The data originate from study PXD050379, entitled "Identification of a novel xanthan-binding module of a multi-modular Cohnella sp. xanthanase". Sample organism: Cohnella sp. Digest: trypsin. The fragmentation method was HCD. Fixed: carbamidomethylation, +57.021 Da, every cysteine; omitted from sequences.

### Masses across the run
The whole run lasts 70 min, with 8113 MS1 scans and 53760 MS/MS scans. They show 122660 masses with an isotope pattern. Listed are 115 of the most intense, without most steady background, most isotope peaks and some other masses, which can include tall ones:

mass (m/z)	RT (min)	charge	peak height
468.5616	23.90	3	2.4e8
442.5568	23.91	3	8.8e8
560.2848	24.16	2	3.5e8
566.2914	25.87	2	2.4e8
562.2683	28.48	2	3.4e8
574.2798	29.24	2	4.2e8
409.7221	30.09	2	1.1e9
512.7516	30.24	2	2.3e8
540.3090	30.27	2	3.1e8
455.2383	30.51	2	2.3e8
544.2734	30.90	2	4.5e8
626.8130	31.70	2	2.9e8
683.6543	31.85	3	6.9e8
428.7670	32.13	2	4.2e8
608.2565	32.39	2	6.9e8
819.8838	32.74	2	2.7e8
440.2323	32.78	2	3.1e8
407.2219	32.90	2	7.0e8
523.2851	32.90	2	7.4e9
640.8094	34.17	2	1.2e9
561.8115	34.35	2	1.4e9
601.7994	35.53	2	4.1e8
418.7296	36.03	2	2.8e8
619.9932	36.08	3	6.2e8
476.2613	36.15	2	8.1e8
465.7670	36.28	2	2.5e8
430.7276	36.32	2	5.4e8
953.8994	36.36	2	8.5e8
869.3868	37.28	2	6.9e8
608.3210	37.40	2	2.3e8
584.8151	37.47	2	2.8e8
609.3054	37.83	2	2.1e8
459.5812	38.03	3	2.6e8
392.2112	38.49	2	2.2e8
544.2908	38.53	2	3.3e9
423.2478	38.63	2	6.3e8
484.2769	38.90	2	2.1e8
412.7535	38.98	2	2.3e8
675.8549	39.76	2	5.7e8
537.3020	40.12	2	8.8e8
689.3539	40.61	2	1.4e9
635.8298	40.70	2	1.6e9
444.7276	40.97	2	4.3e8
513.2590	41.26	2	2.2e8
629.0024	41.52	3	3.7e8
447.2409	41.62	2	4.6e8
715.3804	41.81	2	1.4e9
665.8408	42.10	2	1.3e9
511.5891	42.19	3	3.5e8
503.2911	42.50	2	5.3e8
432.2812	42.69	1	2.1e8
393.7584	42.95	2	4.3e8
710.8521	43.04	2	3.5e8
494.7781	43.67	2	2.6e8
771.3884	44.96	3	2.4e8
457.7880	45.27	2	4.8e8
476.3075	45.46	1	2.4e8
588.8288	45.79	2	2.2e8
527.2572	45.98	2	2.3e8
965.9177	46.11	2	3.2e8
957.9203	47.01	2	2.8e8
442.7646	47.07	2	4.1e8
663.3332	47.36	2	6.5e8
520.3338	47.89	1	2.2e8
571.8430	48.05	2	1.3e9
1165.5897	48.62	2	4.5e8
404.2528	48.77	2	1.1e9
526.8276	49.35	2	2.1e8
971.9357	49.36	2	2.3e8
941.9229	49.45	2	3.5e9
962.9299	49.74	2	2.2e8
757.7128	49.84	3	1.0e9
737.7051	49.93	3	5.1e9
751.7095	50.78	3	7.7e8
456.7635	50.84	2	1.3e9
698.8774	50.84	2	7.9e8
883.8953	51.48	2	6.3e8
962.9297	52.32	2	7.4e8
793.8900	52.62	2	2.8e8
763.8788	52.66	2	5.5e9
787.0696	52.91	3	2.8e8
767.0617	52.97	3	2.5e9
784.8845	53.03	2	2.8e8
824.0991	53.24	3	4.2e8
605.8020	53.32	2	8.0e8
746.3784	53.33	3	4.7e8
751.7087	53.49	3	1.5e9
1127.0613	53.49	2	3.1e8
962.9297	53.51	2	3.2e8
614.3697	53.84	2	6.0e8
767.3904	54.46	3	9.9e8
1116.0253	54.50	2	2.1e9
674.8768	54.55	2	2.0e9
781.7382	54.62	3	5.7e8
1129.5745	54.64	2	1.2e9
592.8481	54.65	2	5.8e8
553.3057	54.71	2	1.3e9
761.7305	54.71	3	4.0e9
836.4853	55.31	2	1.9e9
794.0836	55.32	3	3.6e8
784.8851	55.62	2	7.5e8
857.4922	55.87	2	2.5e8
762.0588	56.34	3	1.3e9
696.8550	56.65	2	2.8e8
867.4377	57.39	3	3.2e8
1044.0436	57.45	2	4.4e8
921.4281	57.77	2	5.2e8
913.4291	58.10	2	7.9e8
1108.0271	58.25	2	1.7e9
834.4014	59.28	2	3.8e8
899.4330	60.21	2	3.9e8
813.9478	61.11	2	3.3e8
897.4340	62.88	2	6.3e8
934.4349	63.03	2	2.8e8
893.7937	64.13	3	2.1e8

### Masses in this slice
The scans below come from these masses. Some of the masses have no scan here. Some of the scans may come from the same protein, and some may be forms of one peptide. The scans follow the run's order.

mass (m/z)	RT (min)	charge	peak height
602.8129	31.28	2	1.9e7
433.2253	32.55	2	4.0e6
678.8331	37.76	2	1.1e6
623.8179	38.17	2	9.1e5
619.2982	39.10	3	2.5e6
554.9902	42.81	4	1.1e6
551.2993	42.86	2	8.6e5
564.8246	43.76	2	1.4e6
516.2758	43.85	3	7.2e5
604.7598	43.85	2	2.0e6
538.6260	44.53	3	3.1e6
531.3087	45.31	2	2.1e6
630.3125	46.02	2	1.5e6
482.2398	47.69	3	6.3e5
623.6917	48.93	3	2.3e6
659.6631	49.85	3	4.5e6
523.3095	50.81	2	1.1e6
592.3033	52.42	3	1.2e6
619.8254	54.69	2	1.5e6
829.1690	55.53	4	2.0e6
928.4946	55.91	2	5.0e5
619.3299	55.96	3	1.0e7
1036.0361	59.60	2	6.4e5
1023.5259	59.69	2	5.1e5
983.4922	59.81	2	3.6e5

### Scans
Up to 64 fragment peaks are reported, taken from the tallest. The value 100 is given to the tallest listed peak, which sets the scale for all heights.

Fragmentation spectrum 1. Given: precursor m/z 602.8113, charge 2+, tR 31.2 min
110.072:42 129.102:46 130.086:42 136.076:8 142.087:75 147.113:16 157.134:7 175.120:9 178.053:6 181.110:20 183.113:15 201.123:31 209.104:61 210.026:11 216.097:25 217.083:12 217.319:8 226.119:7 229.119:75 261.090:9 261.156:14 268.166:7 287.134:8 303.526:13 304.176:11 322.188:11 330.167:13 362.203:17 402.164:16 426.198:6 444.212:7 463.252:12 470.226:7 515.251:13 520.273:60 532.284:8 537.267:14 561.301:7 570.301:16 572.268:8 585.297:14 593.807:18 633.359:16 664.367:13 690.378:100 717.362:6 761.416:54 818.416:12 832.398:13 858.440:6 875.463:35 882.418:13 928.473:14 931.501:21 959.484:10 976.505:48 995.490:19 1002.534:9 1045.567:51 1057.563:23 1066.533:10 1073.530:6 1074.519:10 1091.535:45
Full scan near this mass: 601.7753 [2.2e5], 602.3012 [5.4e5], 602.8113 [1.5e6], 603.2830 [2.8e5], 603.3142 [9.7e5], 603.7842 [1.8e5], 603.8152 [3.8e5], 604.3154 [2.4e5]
Top hit: IDTNAGLGTTNK
Estimated confidence: firm
From: Cytochrome c oxidase subunit 2 (coxB, A0ABT6TNS7, Cohnella hashimotonis)
Labelled peaks: 147.113 = y(1), 261.156 = y(2), 362.203 = y(3), 463.252 = y(4), 520.273 = y(5), 633.359 = y(6), 690.378 = y(7), 761.416 = y(8), 875.463 = y(9), 976.505 = y(10), 1091.535 = y(11), 229.119 = b(2), 330.167 = b(3), 444.212 = b(4), 515.251 = b(5), 572.268 = b(6), 129.102 = y(1)-18, 130.086 = y(1)-17, 858.440 = y(9)-17, 959.484 = y(10)-17, 1073.530 = y(11)-18, 1074.519 = y(11)-17, 537.267 = y(11)-18^2, 426.198 = b(4)-18, 201.123 = a(2), 593.807 = precursor-18^2, 216.097 = TN internal, 217.083 = DT internal, 287.134 = TNA internal, 402.164 = DTNA internal

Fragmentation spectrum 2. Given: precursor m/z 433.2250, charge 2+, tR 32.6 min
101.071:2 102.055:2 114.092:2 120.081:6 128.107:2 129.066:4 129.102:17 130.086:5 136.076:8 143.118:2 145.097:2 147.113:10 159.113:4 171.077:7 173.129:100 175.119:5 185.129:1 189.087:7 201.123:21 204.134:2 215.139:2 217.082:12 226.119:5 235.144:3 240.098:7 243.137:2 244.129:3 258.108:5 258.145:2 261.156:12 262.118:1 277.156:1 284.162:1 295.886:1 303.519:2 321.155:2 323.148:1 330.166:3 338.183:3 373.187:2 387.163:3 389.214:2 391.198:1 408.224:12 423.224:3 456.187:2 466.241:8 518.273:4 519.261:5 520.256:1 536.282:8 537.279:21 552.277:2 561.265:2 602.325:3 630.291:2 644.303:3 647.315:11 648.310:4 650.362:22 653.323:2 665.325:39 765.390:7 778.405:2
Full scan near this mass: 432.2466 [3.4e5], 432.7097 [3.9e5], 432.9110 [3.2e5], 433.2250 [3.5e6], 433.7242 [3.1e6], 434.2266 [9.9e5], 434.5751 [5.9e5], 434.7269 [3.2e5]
Top hit: SLEQFNK
Estimated confidence: firm
From: Fe-S cluster assembly protein SufB (sufB, A0ABT6TD87, Cohnella hashimotonis)
Labelled peaks: 147.113 = y(1), 261.156 = y(2), 408.224 = y(3), 536.282 = y(4), 665.325 = y(5), 778.405 = y(6), 201.123 = b(2), 330.166 = b(3), 129.102 = y(1)-18, 130.086 = y(1)-17, 244.129 = y(2)-17, 391.198 = y(3)-17, 518.273 = y(4)-18, 519.261 = y(4)-17, 647.315 = y(5)-18, 173.129 = a(2), 240.098 = EQ-18 internal, 258.108 = EQ internal, 262.118 = FN internal, 101.071 = immonium Q, 102.055 = immonium E, 120.081 = immonium F

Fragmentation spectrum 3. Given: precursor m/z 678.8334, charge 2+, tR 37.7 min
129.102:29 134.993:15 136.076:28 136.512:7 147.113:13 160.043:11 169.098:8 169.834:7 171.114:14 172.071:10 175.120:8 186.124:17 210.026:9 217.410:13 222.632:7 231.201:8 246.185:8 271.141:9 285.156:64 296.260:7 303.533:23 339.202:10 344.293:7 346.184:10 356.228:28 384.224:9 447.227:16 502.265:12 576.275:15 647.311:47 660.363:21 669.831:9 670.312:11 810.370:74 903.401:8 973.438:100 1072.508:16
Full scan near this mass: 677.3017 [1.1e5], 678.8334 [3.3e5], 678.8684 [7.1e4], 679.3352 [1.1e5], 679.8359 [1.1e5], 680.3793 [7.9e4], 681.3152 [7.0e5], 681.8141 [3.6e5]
Top hit: LGNVYYAETGGGR
Estimated confidence: firm
From: Gfo/Idh/MocA family oxidoreductase (KB449_20855, A0ABT6TKQ2, Cohnella hashimotonis)
Labelled peaks: 175.120 = y(1), 346.184 = y(4), 447.227 = y(5), 576.275 = y(6), 647.311 = y(7), 810.370 = y(8), 973.438 = y(9), 1072.508 = y(10), 171.114 = b(2), 285.156 = b(3), 384.224 = b(4), 356.228 = a(4), 669.831 = precursor-18^2, 670.312 = precursor-17^2, 172.071 = GN internal, 271.141 = GNV internal, 136.076 = immonium Y

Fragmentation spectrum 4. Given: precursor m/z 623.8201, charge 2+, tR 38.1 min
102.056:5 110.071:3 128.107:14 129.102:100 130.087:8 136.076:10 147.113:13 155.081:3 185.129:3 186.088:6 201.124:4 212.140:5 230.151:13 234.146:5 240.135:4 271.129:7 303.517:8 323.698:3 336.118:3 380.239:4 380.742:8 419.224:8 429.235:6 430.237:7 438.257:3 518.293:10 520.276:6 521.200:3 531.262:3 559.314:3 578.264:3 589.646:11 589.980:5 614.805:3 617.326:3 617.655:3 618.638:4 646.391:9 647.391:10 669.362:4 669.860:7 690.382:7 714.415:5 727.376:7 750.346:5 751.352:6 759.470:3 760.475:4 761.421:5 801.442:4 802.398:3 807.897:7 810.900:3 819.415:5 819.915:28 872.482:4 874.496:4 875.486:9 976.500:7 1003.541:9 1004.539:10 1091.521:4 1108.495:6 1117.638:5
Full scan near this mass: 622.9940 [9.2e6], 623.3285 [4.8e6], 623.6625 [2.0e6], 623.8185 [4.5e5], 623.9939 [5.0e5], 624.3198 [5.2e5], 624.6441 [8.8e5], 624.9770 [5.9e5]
Compared with scan 1, this peptide measures about 42.02 Da heavier. Recurring here: that scan's y(1), y(5), y(7), y(8), y(10) and y(11). Moved by the same mass: scan 1's b(2) to 271.129.
Top hit: [Acetyl]-IDTNAGLGTTNK
Estimated confidence: good
From: Cytochrome c oxidase subunit 2 (coxB, A0ABT6TNS7, Cohnella hashimotonis)
Labelled peaks: 147.113 = y(1), 520.276 = y(5), 690.382 = y(7), 761.421 = y(8), 976.500 = y(10), 1091.521 = y(11), 271.129 = b(2), 727.376 = b(7), 129.102 = y(1)-18, 130.087 = y(1)-17, 429.235 = y(9)-18^2, 128.107 = a(1), 614.805 = precursor-18^2

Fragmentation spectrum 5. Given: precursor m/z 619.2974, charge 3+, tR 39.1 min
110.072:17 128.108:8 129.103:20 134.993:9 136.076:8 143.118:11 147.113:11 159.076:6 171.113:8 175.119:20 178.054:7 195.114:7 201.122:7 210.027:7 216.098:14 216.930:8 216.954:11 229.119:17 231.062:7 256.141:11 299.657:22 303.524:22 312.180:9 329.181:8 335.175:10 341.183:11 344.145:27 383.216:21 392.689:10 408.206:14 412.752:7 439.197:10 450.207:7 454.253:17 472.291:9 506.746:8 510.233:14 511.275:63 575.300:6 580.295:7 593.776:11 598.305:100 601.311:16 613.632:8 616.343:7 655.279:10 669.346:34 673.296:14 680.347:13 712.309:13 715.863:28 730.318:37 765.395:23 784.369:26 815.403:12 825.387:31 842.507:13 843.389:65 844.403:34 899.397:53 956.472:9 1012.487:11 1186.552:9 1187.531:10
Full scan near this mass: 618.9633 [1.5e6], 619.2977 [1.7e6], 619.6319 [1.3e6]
Top hit: ETAHAYGILDDASGAAHR selected as M+1
Estimated confidence: firm
From: Peroxiredoxin (KB449_06460, A0ABT6TCP5, Cohnella hashimotonis)
Labelled peaks: 175.119 = y(1), 312.180 = y(2), 383.216 = y(3), 454.253 = y(4), 511.275 = y(5), 256.141 = y(5)^2, 598.305 = y(6), 299.657 = y(6)^2, 669.346 = y(7), 335.175 = y(7)^2, 784.369 = y(8), 392.689 = y(8)^2, 899.397 = y(9), 450.207 = y(9)^2, 1012.487 = y(10), 506.746 = y(10)^2, 439.197 = b(4), 510.233 = b(5), 673.296 = b(6), 730.318 = b(7), 956.472 = b(9), 1186.552 = b(11), 593.776 = b(11)^2, 580.295 = y(6)-18, 655.279 = b(6)-18, 712.309 = b(7)-18, 825.387 = b(8)-18, 143.118 = GI-28 internal, 159.076 = AS internal, 171.113 = GI internal, 201.122 = LD-28 internal, 216.098 = ASG internal, 229.119 = LD internal, 231.062 = DD internal, 344.145 = LDD internal, 110.072 = immonium H, 136.076 = immonium Y

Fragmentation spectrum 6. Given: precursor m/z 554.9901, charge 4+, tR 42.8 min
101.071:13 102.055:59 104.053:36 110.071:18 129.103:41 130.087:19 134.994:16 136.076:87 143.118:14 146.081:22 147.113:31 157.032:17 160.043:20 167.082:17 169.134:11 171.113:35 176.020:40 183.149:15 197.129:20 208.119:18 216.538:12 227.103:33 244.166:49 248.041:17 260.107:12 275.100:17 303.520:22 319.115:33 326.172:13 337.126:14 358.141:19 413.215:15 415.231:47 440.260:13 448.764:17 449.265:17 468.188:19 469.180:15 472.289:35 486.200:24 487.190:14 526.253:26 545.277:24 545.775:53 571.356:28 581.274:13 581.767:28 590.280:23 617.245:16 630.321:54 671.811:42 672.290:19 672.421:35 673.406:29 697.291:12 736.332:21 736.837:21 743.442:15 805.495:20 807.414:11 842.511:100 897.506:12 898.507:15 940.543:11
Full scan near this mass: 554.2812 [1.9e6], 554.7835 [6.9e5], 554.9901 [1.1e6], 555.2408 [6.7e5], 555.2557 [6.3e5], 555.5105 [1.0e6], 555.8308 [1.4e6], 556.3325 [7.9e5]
Top hit: QMPEMEEYQYGFRDEHK
Estimated confidence: firm
From: Fe-S cluster assembly protein SufB (sufB, A0ABT6TD87, Cohnella hashimotonis)
Labelled peaks: 147.113 = y(1), 413.215 = y(3), 526.253 = y(8)^2, 590.280 = y(9)^2, 671.811 = y(10)^2, 736.332 = y(11)^2, 260.107 = b(2), 486.200 = b(4), 617.245 = b(5), 129.103 = y(1)-18, 130.087 = y(1)-17, 581.274 = y(9)-18^2, 581.767 = y(9)-17^2, 468.188 = b(4)-18, 469.180 = b(4)-17, 101.071 = a(1), 358.141 = MPE internal, 102.055 = immonium E, 104.053 = immonium M, 110.071 = immonium H, 136.076 = immonium Y, 736.837 = y(11)^2 iso1

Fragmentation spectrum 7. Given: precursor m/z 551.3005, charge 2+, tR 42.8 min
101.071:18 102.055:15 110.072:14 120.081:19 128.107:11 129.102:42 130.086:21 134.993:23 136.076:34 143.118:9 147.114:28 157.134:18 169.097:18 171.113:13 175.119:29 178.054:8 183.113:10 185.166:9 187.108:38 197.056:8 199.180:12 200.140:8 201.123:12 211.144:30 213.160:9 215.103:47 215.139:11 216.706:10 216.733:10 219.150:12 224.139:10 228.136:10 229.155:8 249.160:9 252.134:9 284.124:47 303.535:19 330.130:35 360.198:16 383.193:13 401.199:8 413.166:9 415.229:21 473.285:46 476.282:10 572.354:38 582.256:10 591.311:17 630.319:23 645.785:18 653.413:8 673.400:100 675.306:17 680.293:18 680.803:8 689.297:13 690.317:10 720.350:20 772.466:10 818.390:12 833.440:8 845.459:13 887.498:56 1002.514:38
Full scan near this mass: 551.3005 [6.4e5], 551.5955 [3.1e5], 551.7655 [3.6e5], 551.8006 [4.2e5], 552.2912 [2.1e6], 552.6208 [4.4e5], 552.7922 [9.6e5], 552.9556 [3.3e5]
Top hit: VDDVIERAGK
Estimated confidence: good
From: Putative peptidoglycan binding protein (DFP98_12822, A0A3D9IJE4, Cohnella phaseoli)
Labelled peaks: 147.114 = y(1), 673.400 = y(6), 772.466 = y(7), 887.498 = y(8), 1002.514 = y(9), 215.103 = b(2), 330.130 = b(3), 129.102 = y(1)-18, 130.086 = y(1)-17, 187.108 = a(2), 102.055 = immonium E
Likely also present: GHPPTAEQLEDLTSR [z=3] - 175.119 = y(1), 476.282 = y(4), 591.311 = y(5), 690.317 = b(7), 720.350 = y(6), 833.440 = y(7)

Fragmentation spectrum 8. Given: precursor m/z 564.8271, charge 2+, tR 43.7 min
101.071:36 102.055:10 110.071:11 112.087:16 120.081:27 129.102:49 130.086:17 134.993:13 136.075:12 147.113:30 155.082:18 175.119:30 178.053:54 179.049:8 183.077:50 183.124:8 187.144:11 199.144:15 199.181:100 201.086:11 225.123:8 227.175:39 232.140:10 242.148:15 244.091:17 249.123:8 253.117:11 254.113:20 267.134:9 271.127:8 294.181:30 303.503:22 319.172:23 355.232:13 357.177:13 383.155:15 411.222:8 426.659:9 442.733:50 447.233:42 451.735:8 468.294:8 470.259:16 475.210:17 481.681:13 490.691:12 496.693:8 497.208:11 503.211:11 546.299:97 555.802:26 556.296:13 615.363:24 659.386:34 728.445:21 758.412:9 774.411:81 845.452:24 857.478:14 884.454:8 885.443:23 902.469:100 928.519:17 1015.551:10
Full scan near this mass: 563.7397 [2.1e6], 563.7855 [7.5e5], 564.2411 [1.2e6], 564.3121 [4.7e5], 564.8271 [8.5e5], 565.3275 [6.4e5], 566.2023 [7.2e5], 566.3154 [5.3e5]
Top hit: LLQDIVQSGR
Estimated confidence: good
From: a variant or close relative of Gfo/Idh/MocA family oxidoreductase (KB449_20855, A0ABT6TKQ2, Cohnella hashimotonis)
Labelled peaks: 175.119 = y(1), 232.140 = y(2), 319.172 = y(3), 447.233 = y(4), 546.299 = y(5), 659.386 = y(6), 774.411 = y(7), 902.469 = y(8), 451.735 = y(8)^2, 1015.551 = y(9), 227.175 = b(2), 355.232 = b(3), 470.259 = b(4), 884.454 = y(8)-18, 885.443 = y(8)-17, 442.733 = y(8)-18^2, 199.181 = a(2), 242.148 = LQ internal, 244.091 = QD internal, 357.177 = LQD internal, 101.071 = immonium Q, 112.087 = immonium R-17

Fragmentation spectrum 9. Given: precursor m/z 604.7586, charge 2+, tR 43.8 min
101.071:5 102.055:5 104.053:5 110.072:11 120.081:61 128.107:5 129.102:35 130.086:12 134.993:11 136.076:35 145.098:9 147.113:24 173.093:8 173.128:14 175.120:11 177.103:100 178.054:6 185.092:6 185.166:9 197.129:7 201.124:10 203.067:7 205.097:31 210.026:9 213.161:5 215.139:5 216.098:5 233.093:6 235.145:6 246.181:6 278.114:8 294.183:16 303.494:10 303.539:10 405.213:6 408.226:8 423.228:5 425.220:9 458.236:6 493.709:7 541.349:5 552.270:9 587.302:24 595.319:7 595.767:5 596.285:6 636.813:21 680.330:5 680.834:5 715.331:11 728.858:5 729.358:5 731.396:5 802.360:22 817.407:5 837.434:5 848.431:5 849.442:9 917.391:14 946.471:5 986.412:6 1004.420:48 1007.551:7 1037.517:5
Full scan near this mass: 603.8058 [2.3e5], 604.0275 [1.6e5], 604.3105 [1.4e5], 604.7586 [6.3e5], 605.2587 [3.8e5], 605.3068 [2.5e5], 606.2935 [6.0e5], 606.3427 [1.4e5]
Top hit: no peptide assigned

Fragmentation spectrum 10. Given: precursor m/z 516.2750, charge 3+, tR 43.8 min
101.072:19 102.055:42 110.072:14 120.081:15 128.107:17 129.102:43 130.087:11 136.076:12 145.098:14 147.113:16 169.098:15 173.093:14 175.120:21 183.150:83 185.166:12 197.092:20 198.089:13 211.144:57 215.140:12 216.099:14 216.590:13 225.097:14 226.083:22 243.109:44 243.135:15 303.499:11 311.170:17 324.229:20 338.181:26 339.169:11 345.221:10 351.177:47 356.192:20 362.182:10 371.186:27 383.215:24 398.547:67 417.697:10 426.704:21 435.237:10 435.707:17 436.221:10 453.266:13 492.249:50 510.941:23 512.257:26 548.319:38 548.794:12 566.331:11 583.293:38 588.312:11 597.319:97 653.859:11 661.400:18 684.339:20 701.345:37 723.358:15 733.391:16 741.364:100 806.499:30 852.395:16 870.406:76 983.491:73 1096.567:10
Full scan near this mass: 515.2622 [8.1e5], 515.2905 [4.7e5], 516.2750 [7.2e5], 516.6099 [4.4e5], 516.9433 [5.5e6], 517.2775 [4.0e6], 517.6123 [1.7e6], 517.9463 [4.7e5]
Top hit: ATFDKLGIPEAEQK
Estimated confidence: good
From: Fe-S cluster assembly protein SufB (sufB, A0ABT6TD87, Cohnella hashimotonis)
Labelled peaks: 147.113 = y(1), 701.345 = y(6), 351.177 = y(6)^2, 173.093 = b(2), 733.391 = b(7), 129.102 = y(1)-18, 130.087 = y(1)-17, 145.098 = a(2), 101.072 = immonium Q, 102.055 = immonium E, 120.081 = immonium F

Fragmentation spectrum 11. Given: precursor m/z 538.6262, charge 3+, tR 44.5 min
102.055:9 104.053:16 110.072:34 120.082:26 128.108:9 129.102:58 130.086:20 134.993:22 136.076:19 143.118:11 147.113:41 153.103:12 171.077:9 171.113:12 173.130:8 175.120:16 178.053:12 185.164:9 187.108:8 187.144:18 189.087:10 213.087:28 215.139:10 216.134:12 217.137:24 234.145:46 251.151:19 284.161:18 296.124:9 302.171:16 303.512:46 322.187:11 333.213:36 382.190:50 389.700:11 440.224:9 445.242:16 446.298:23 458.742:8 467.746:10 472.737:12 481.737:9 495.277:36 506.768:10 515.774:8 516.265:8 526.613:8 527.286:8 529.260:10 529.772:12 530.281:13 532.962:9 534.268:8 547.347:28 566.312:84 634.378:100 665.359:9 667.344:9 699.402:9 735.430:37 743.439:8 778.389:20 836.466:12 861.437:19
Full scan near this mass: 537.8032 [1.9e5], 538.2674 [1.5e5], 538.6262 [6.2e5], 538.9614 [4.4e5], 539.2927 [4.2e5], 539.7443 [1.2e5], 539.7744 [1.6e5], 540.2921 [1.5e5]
Top hit: MIHLAPDTTSTIVSK
Estimated confidence: firm
From: Fe-S cluster assembly protein SufB (sufB, A0ABT6TD87, Cohnella hashimotonis)
Labelled peaks: 147.113 = y(1), 234.145 = y(2), 333.213 = y(3), 446.298 = y(4), 547.347 = y(5), 634.378 = y(6), 735.430 = y(7), 836.466 = y(8), 382.190 = b(3), 495.277 = b(4), 566.312 = b(5), 778.389 = b(7), 389.700 = b(7)^2, 440.224 = b(8)^2, 534.268 = b(10)^2, 129.102 = y(1)-18, 130.086 = y(1)-17, 216.134 = y(2)-18, 215.139 = y(4)-17^2, 467.746 = y(9)-17^2, 515.774 = y(10)-18^2, 516.265 = y(10)-17^2, 861.437 = b(8)-18, 481.737 = b(9)-18^2, 217.137 = a(2), 171.077 = TS-18 internal, 187.108 = VS internal, 189.087 = TS internal, 213.087 = PD internal, 251.151 = IH internal, 284.161 = STI-18 internal, 302.171 = STI internal, 322.187 = HLA internal, 104.053 = immonium M, 110.072 = immonium H

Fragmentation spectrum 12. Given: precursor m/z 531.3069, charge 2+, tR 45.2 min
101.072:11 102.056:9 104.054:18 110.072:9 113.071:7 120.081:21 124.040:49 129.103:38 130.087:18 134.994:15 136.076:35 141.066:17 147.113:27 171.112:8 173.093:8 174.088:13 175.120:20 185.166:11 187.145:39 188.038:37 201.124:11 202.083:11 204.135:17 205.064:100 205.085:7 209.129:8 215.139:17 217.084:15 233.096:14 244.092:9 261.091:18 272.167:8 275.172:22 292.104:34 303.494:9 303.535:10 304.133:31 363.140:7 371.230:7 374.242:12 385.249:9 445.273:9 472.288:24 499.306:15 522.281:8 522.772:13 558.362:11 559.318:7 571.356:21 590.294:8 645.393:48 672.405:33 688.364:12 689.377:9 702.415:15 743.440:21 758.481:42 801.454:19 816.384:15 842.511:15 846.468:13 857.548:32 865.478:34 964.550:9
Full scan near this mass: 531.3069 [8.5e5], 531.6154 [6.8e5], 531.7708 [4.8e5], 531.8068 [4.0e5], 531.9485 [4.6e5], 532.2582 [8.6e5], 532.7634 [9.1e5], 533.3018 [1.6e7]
Top hit: GM[Oxidation]VLSIAVAGK
Estimated confidence: firm
From: Fe-S cluster assembly protein SufB (sufB, A0ABT6TD87, Cohnella hashimotonis)
Labelled peaks: 147.113 = y(1), 204.135 = y(2), 275.172 = y(3), 374.242 = y(4), 445.273 = y(5), 558.362 = y(6), 645.393 = y(7), 758.481 = y(8), 857.548 = y(9), 205.064 = b(2), 304.133 = b(3), 688.364 = b(7), 129.103 = y(1)-18, 130.087 = y(1)-17, 371.230 = y(8)-17^2, 141.066 = b(2)-64, 499.306 = precursor-64^2, 104.054 = immonium M

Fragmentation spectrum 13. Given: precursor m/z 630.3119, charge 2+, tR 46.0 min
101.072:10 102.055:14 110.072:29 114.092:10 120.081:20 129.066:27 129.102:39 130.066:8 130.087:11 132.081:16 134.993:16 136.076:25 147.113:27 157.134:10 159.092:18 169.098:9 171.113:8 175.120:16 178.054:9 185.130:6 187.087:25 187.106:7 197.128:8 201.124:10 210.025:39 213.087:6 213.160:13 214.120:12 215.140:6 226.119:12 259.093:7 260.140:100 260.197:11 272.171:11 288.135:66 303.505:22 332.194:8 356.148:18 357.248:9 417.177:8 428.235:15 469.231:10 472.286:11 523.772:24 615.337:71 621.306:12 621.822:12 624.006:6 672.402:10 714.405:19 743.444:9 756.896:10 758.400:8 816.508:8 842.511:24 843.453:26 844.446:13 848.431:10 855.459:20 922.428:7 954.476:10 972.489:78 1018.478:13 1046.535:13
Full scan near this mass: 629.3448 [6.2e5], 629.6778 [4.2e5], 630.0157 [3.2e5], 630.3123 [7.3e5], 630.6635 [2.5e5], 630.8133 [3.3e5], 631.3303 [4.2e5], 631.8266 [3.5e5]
Top hit: TWEEVPEEIK
Estimated confidence: firm
From: Fe-S cluster assembly protein SufB (sufB, A0ABT6TD87, Cohnella hashimotonis)
Labelled peaks: 147.113 = y(1), 260.197 = y(2), 615.337 = y(5), 714.405 = y(6), 843.453 = y(7), 972.489 = y(8), 288.135 = b(2), 417.177 = b(3), 129.102 = y(1)-18, 130.087 = y(1)-17, 954.476 = y(8)-18, 260.140 = a(2), 621.306 = precursor-18^2, 356.148 = PEE internal, 469.231 = PEEI internal, 102.055 = immonium E, 159.092 = immonium W

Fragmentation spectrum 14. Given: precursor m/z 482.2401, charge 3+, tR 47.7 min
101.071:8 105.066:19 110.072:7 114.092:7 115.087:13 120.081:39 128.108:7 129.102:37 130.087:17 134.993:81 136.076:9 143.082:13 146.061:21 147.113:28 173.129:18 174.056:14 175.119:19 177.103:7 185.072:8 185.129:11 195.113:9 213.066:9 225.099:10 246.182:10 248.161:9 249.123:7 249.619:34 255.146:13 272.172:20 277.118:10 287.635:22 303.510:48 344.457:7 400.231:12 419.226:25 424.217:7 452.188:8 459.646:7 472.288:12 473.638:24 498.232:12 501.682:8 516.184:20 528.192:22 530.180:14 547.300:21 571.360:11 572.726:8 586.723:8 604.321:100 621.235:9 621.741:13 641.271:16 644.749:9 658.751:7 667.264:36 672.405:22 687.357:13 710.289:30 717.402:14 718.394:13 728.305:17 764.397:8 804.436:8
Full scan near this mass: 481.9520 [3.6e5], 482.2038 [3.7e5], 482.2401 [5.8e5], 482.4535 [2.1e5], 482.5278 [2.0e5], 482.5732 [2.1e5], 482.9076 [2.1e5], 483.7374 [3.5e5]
Top hit: SHDGMLSIGFQPR
Estimated confidence: firm
From: Gfo/Idh/MocA family oxidoreductase (KB449_20855, A0ABT6TKQ2, Cohnella hashimotonis)
Labelled peaks: 175.119 = y(1), 272.172 = y(2), 400.231 = y(3), 547.300 = y(4), 604.321 = y(5), 717.402 = y(6), 804.436 = y(7), 225.099 = b(2), 528.192 = b(5), 641.271 = b(6), 728.305 = b(7), 255.146 = y(2)-17, 710.289 = b(7)-18, 101.071 = immonium Q, 110.072 = immonium H, 120.081 = immonium F

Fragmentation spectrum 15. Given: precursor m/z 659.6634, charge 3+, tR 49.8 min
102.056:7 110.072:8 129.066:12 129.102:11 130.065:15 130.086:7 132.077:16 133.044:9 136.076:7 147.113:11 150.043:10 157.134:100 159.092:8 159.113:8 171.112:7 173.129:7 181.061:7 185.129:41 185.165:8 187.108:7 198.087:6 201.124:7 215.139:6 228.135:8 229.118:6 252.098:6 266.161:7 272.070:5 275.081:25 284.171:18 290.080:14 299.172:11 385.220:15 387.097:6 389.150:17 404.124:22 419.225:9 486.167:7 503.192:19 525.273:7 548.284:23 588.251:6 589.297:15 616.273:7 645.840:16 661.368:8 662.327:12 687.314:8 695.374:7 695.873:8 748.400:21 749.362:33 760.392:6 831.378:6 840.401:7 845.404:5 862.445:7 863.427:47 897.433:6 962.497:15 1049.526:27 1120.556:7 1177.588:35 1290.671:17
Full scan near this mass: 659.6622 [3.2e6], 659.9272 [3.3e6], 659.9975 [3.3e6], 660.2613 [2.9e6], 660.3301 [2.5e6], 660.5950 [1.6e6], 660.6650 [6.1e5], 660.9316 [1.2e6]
Top hit: ALNCEVLGASVDSIYTHK
Estimated confidence: firm
From: Peroxiredoxin (KB449_06460, A0ABT6TCP5, Cohnella hashimotonis)
Labelled peaks: 147.113 = y(1), 284.171 = y(2), 385.220 = y(3), 548.284 = y(4), 661.368 = y(5), 748.400 = y(6), 863.427 = y(7), 962.497 = y(8), 1049.526 = y(9), 525.273 = y(9)^2, 1120.556 = y(10), 1177.588 = y(11), 589.297 = y(11)^2, 1290.671 = y(12), 645.840 = y(12)^2, 695.374 = y(13)^2, 185.129 = b(2), 299.172 = b(3), 588.251 = b(5), 687.314 = b(6), 129.102 = y(1)-18, 130.086 = y(1)-17, 266.161 = y(2)-18, 840.401 = b(8)-17, 157.134 = a(2), 129.066 = GA internal, 159.113 = SV-28 internal, 171.112 = LG internal, 173.129 = SI-28 internal, 187.108 = SV internal, 201.124 = SI internal, 228.135 = LN internal, 229.118 = EV internal, 272.070 = CE-18 internal, 275.081 = NC internal, 290.080 = CE internal, 389.150 = CEV internal, 404.124 = NCE internal, 503.192 = NCEV internal, 102.056 = immonium E, 110.072 = immonium H, 133.044 = immonium C(cam), 136.076 = immonium Y, 695.873 = y(13)^2 iso1

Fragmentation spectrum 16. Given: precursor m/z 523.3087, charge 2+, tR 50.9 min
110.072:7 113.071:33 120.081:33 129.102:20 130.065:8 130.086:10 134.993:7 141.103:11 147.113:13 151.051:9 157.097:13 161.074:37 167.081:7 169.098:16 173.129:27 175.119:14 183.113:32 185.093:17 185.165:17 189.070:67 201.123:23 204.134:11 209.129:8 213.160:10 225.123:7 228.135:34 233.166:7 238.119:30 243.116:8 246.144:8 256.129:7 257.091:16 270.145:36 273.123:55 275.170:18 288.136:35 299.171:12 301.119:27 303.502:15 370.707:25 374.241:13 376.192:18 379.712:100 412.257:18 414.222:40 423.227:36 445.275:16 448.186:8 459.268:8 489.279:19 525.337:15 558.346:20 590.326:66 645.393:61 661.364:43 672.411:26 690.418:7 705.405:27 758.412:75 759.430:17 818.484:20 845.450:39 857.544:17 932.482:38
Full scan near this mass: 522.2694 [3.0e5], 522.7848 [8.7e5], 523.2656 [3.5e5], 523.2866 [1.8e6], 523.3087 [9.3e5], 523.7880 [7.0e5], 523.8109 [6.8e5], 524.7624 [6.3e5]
Relative to scan 12, the neutral mass is about 16.00 Da lighter. Shared peaks include that scan's y(1), y(2), y(3), y(4), y(5), y(7) and y(9). Shifted by that mass: that scan's b(2) to 189.070, b(3) to 288.136.
Top hit: GMVLSIAVAGK
Estimated confidence: firm
From: Fe-S cluster assembly protein SufB (sufB, A0ABT6TD87, Cohnella hashimotonis)
Labelled peaks: 147.113 = y(1), 204.134 = y(2), 275.170 = y(3), 374.241 = y(4), 445.275 = y(5), 645.393 = y(7), 857.544 = y(9), 189.070 = b(2), 288.136 = b(3), 129.102 = y(1)-18, 130.086 = y(1)-17, 161.074 = a(2)
Likely also present: LSSPATLNSR [z=2] - 175.119 = y(1), 201.123 = b(2), 376.192 = y(3), 489.279 = y(4), 590.326 = y(5), 661.364 = y(6), 758.412 = y(7), 845.450 = y(8), 932.482 = y(9)

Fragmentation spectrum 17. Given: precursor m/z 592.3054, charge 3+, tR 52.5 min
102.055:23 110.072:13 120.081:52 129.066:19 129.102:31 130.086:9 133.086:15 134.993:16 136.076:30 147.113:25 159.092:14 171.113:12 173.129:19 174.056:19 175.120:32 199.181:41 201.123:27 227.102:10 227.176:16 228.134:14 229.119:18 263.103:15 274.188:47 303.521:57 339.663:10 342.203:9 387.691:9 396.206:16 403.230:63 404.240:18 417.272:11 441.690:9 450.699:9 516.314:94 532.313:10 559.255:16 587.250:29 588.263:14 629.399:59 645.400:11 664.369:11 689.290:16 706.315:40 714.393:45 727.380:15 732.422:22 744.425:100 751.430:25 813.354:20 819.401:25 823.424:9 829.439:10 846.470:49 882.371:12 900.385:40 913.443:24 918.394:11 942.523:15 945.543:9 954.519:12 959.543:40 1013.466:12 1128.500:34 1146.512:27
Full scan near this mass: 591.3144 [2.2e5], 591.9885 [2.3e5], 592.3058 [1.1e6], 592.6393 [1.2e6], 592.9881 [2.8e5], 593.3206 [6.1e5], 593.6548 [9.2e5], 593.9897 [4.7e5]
Top hit: unassigned

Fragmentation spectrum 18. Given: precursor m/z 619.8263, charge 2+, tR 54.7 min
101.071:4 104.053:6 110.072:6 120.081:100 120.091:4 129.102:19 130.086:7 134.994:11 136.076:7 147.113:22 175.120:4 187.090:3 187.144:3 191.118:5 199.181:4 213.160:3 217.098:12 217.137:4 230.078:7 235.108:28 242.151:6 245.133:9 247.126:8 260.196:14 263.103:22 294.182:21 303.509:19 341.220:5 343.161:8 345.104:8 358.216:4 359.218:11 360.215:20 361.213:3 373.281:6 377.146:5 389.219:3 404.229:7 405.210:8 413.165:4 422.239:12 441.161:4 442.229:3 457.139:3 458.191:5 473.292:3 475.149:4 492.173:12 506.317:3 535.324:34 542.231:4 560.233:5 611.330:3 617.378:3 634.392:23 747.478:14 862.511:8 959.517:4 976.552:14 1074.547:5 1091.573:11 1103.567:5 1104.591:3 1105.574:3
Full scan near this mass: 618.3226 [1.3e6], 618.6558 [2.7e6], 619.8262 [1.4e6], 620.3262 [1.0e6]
Top hit: FDNDLVLQFK
Estimated confidence: firm
From: Gfo/Idh/MocA family oxidoreductase (KB449_20855, A0ABT6TKQ2, Cohnella hashimotonis)
Labelled peaks: 147.113 = y(1), 294.182 = y(2), 422.239 = y(3), 535.324 = y(4), 634.392 = y(5), 747.478 = y(6), 862.511 = y(7), 976.552 = y(8), 1091.573 = y(9), 263.103 = b(2), 377.146 = b(3), 492.173 = b(4), 129.102 = y(1)-18, 130.086 = y(1)-17, 404.229 = y(3)-18, 405.210 = y(3)-17, 959.517 = y(8)-17, 1074.547 = y(9)-17, 475.149 = b(4)-17, 235.108 = a(2), 213.160 = LV internal, 230.078 = DN internal, 242.151 = LQ internal, 341.220 = VLQ internal, 343.161 = NDL internal, 345.104 = DND internal, 389.219 = LQF internal, 442.229 = NDLV internal, 458.191 = DNDL internal, 101.071 = immonium Q, 120.081 = immonium F

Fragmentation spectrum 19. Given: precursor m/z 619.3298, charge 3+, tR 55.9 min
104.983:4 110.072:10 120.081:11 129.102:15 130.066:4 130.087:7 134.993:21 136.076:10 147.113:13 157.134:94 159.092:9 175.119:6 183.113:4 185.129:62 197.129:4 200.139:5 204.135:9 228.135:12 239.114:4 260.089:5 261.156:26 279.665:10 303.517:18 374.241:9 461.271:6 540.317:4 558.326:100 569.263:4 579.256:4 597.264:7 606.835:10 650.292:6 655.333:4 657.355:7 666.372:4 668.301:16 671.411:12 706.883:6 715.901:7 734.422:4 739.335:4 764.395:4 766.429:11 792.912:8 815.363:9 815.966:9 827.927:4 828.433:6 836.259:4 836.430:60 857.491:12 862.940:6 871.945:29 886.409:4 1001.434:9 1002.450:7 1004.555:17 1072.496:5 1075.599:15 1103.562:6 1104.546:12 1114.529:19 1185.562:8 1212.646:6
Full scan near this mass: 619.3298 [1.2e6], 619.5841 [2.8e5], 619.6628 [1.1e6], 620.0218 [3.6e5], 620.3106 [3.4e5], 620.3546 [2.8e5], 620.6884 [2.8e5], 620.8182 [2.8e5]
Top hit: LASGDVTHAFWIPSIGGK
Estimated confidence: firm
From: Cytochrome c oxidase subunit 2 (coxB, A0ABT6TNS7, Cohnella hashimotonis)
Labelled peaks: 147.113 = y(1), 204.135 = y(2), 261.156 = y(3), 374.241 = y(4), 461.271 = y(5), 558.326 = y(6), 279.665 = y(6)^2, 671.411 = y(7), 857.491 = y(8), 1004.555 = y(9), 1075.599 = y(10), 1212.646 = y(11), 606.835 = y(11)^2, 657.355 = y(12)^2, 706.883 = y(13)^2, 764.395 = y(14)^2, 792.912 = y(15)^2, 836.430 = y(16)^2, 871.945 = y(17)^2, 185.129 = b(2), 1185.562 = b(11), 129.102 = y(1)-18, 130.087 = y(1)-17, 540.317 = y(6)-18, 827.927 = y(16)-17^2, 862.940 = y(17)-18^2, 157.134 = a(2), 228.135 = IGG internal, 239.114 = TH internal, 260.089 = SGD internal, 110.072 = immonium H, 120.081 = immonium F, 159.092 = immonium W, 828.433 = y(16)-17^2 iso1

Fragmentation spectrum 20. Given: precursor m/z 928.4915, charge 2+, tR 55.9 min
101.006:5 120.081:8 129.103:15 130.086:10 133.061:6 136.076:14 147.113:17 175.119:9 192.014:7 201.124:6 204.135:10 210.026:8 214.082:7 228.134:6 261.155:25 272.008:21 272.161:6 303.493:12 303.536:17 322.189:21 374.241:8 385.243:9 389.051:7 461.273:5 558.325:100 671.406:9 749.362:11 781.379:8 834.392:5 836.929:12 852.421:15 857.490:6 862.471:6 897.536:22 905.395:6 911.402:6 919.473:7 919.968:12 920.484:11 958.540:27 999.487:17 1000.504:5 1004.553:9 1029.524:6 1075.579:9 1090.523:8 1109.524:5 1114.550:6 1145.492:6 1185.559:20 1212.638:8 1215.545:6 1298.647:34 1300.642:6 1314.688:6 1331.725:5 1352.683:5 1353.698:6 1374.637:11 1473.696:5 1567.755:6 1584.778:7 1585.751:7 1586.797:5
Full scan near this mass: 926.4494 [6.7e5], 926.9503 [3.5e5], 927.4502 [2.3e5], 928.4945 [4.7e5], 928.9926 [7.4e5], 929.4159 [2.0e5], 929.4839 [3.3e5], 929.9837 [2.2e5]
Same neutral mass as scan 19, in a different charge state and at about the same time. Shared peaks include scan 19's y(4), y(5), y(6), y(7), y(8), y(9), y(10) and y(11).
Top hit: LASGDVTHAFWIPSIGGK
Estimated confidence: firm
From: Cytochrome c oxidase subunit 2 (coxB, A0ABT6TNS7, Cohnella hashimotonis)
Labelled peaks: 147.113 = y(1), 204.135 = y(2), 261.155 = y(3), 374.241 = y(4), 461.273 = y(5), 558.325 = y(6), 671.406 = y(7), 857.490 = y(8), 1004.553 = y(9), 1075.579 = y(10), 1212.638 = y(11), 272.161 = b(3), 781.379 = b(8), 852.421 = b(9), 999.487 = b(10), 1185.559 = b(11), 1298.647 = b(12), 129.103 = y(1)-18, 130.086 = y(1)-17, 919.473 = precursor-18^2, 919.968 = precursor-17^2, 201.124 = VT internal, 228.134 = IGG internal, 120.081 = immonium F

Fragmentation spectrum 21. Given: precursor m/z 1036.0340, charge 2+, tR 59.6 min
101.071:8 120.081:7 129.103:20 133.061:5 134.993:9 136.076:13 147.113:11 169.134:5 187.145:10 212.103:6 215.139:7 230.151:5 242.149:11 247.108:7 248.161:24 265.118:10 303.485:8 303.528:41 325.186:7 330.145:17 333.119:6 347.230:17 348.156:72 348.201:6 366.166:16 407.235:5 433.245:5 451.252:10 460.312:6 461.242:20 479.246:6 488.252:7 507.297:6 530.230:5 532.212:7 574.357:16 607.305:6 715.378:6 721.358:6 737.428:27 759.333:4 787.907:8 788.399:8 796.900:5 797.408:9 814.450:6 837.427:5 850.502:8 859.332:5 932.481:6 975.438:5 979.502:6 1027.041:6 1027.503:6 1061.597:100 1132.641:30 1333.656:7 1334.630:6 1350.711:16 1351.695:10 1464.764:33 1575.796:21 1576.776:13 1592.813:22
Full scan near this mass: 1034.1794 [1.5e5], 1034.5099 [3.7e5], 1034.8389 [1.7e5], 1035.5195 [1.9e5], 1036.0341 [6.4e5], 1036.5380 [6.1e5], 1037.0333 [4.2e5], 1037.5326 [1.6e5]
Top hit: YTTIQNW[Dioxidation]APNIYNLVTK
Estimated confidence: good
From: Fe-S cluster assembly protein SufB (sufB, A0ABT6TD87, Cohnella hashimotonis)
Labelled peaks: 147.113 = y(1), 248.161 = y(2), 347.230 = y(3), 460.312 = y(4), 574.357 = y(5), 737.428 = y(6), 850.502 = y(7), 1061.597 = y(9), 1132.641 = y(10), 1350.711 = y(11), 1464.764 = y(12), 1592.813 = y(13), 796.900 = y(13)^2, 265.118 = b(2), 366.166 = b(3), 479.246 = b(4), 607.305 = b(5), 721.358 = b(6), 1334.630 = b(11), 129.103 = y(1)-18, 230.151 = y(2)-18, 1333.656 = y(11)-17, 1575.796 = y(13)-17, 787.907 = y(13)-18^2, 788.399 = y(13)-17^2, 247.108 = b(2)-18, 348.156 = b(3)-18, 461.242 = b(4)-18, 451.252 = a(4), 1027.041 = precursor-18^2, 1027.503 = precursor-17^2, 187.145 = TI-28 internal, 212.103 = PN internal, 215.139 = TI internal, 242.149 = IQ internal, 325.186 = PNI internal, 333.119 = NW[Dioxidation] internal, 488.252 = PNIY internal, 532.212 = QNW[Dioxidation]A internal, 715.378 = PNIYNL internal, 101.071 = immonium Q, 136.076 = immonium Y, 797.408 = y(13)^2 iso1

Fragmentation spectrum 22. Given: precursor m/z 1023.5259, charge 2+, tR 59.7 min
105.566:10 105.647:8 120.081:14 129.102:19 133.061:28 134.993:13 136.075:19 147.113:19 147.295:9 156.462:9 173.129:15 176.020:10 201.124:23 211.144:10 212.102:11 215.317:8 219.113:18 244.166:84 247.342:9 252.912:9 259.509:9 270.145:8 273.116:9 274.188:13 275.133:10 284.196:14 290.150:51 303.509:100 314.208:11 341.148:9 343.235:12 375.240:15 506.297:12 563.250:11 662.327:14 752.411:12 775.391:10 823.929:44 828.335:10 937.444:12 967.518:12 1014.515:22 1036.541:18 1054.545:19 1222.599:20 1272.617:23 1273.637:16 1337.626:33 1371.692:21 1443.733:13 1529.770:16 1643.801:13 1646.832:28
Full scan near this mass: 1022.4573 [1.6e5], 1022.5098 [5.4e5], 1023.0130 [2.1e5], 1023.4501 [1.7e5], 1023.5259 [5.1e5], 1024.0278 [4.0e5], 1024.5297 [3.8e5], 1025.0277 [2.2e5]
Top hit: FAALNSAVW[Dioxidation]SGGSFIYVPK
Estimated confidence: good
From: Fe-S cluster assembly protein SufB (sufB, A0ABT6TD87, Cohnella hashimotonis)
Labelled peaks: 147.113 = y(1), 244.166 = y(2), 343.235 = y(3), 506.297 = y(4), 967.518 = y(9), 1054.545 = y(10), 1272.617 = y(11), 1371.692 = y(12), 1529.770 = y(14), 1643.801 = y(15), 219.113 = b(2), 290.150 = b(3), 129.102 = y(1)-18, 1036.541 = y(10)-18, 1014.515 = precursor-18^2, 120.081 = immonium F, 136.075 = immonium Y

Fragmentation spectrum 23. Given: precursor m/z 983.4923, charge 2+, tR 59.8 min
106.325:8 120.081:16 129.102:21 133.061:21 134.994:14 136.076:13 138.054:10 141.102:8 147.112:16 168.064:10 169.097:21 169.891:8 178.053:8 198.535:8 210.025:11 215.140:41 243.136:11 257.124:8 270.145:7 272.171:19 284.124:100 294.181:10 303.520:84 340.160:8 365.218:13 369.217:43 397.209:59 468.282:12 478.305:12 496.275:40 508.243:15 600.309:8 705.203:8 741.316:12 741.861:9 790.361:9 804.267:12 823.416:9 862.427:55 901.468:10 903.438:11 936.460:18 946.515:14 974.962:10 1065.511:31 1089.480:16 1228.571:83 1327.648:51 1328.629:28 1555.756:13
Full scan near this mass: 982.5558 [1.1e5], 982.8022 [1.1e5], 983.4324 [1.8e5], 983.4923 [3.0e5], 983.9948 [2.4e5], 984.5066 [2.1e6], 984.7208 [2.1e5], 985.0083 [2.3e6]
Top hit: EIPADIVYEDEDVLAFK
Estimated confidence: firm
From: Histidine triad nucleotide-binding protein (KB449_16750, A0ABT6TK50, Cohnella hashimotonis)
Labelled peaks: 147.112 = y(1), 294.181 = y(2), 365.218 = y(3), 478.305 = y(4), 936.460 = y(8), 1065.511 = y(9), 1228.571 = y(10), 1327.648 = y(11), 1555.756 = y(13), 862.427 = y(15)^2, 243.136 = b(2), 901.468 = b(8), 129.102 = y(1)-18, 508.243 = b(5)-18, 215.140 = a(2), 974.962 = precursor-17^2, 284.124 = PAD internal, 397.209 = IPAD internal, 496.275 = PADIV internal, 120.081 = immonium F, 136.076 = immonium Y

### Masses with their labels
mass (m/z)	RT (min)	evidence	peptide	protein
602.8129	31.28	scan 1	IDTNAGLGTTNK	coxB
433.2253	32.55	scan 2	SLEQFNK	sufB
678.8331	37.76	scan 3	LGNVYYAETGGGR	Gfo/Idh/MocA family oxidoreductase (A0ABT6TKQ2)
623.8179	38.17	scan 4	[Acetyl]-IDTNAGLGTTNK	coxB
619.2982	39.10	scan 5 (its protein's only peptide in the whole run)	ETAHAYGILDDASGAAHR selected as M+1	Peroxiredoxin (A0ABT6TCP5) (rests on one peptide)
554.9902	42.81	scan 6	QMPEMEEYQYGFRDEHK	sufB
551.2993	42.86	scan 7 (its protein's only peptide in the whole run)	VDDVIERAGK	Putative peptidoglycan binding protein (A0A3D9IJE4) (rests on one peptide)
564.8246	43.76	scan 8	LLQDIVQSGR	a variant or close relative of Gfo/Idh/MocA family oxidoreductase (A0ABT6TKQ2)
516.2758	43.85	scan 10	ATFDKLGIPEAEQK	sufB
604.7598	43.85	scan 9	unlabelled	-
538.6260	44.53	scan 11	MIHLAPDTTSTIVSK	sufB
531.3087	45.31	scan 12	GM[Oxidation]VLSIAVAGK	sufB
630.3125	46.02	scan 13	TWEEVPEEIK	sufB
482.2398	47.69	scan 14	SHDGMLSIGFQPR	Gfo/Idh/MocA family oxidoreductase (A0ABT6TKQ2)
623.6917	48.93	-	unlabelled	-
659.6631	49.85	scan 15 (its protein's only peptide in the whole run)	ALNCEVLGASVDSIYTHK	Peroxiredoxin (A0ABT6TCP5) (rests on one peptide)
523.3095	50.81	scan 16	GMVLSIAVAGK	sufB
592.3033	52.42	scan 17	unlabelled	-
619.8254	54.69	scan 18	FDNDLVLQFK	Gfo/Idh/MocA family oxidoreductase (A0ABT6TKQ2)
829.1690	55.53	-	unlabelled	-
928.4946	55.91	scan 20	LASGDVTHAFWIPSIGGK	coxB
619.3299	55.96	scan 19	LASGDVTHAFWIPSIGGK	coxB
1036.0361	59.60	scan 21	YTTIQNW[Dioxidation]APNIYNLVTK	sufB
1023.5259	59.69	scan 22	FAALNSAVW[Dioxidation]SGGSFIYVPK	sufB
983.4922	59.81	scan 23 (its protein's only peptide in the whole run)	EIPADIVYEDEDVLAFK	Histidine triad nucleotide-binding protein (A0ABT6TK50) (rests on one peptide)

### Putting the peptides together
- Scans 1, 4, 19 and 20: 2 peptides of Cytochrome c oxidase subunit 2 (coxB, A0ABT6TNS7, Cohnella hashimotonis). These scans cover residues 166-195 of its 357 residues.
- Scans 2, 6, 10, 11, 12, 13, 16, 21 and 22: 8 peptides of Fe-S cluster assembly protein SufB (sufB, A0ABT6TD87, Cohnella hashimotonis). These scans cover residues 4-20, 54-60, 91-114, 172-190, 258-274, 311-321 and 331-345 of its 465 residues.
- Scans 3, 8, 14 and 18: 4 peptides of Gfo/Idh/MocA family oxidoreductase (KB449_20855, A0ABT6TKQ2, Cohnella hashimotonis) or of its close relatives.
- Scans 5 and 15: 2 peptides of Peroxiredoxin (KB449_06460, A0ABT6TCP5, Cohnella hashimotonis). These scans cover residues 74-91 and 117-134 of its 187 residues.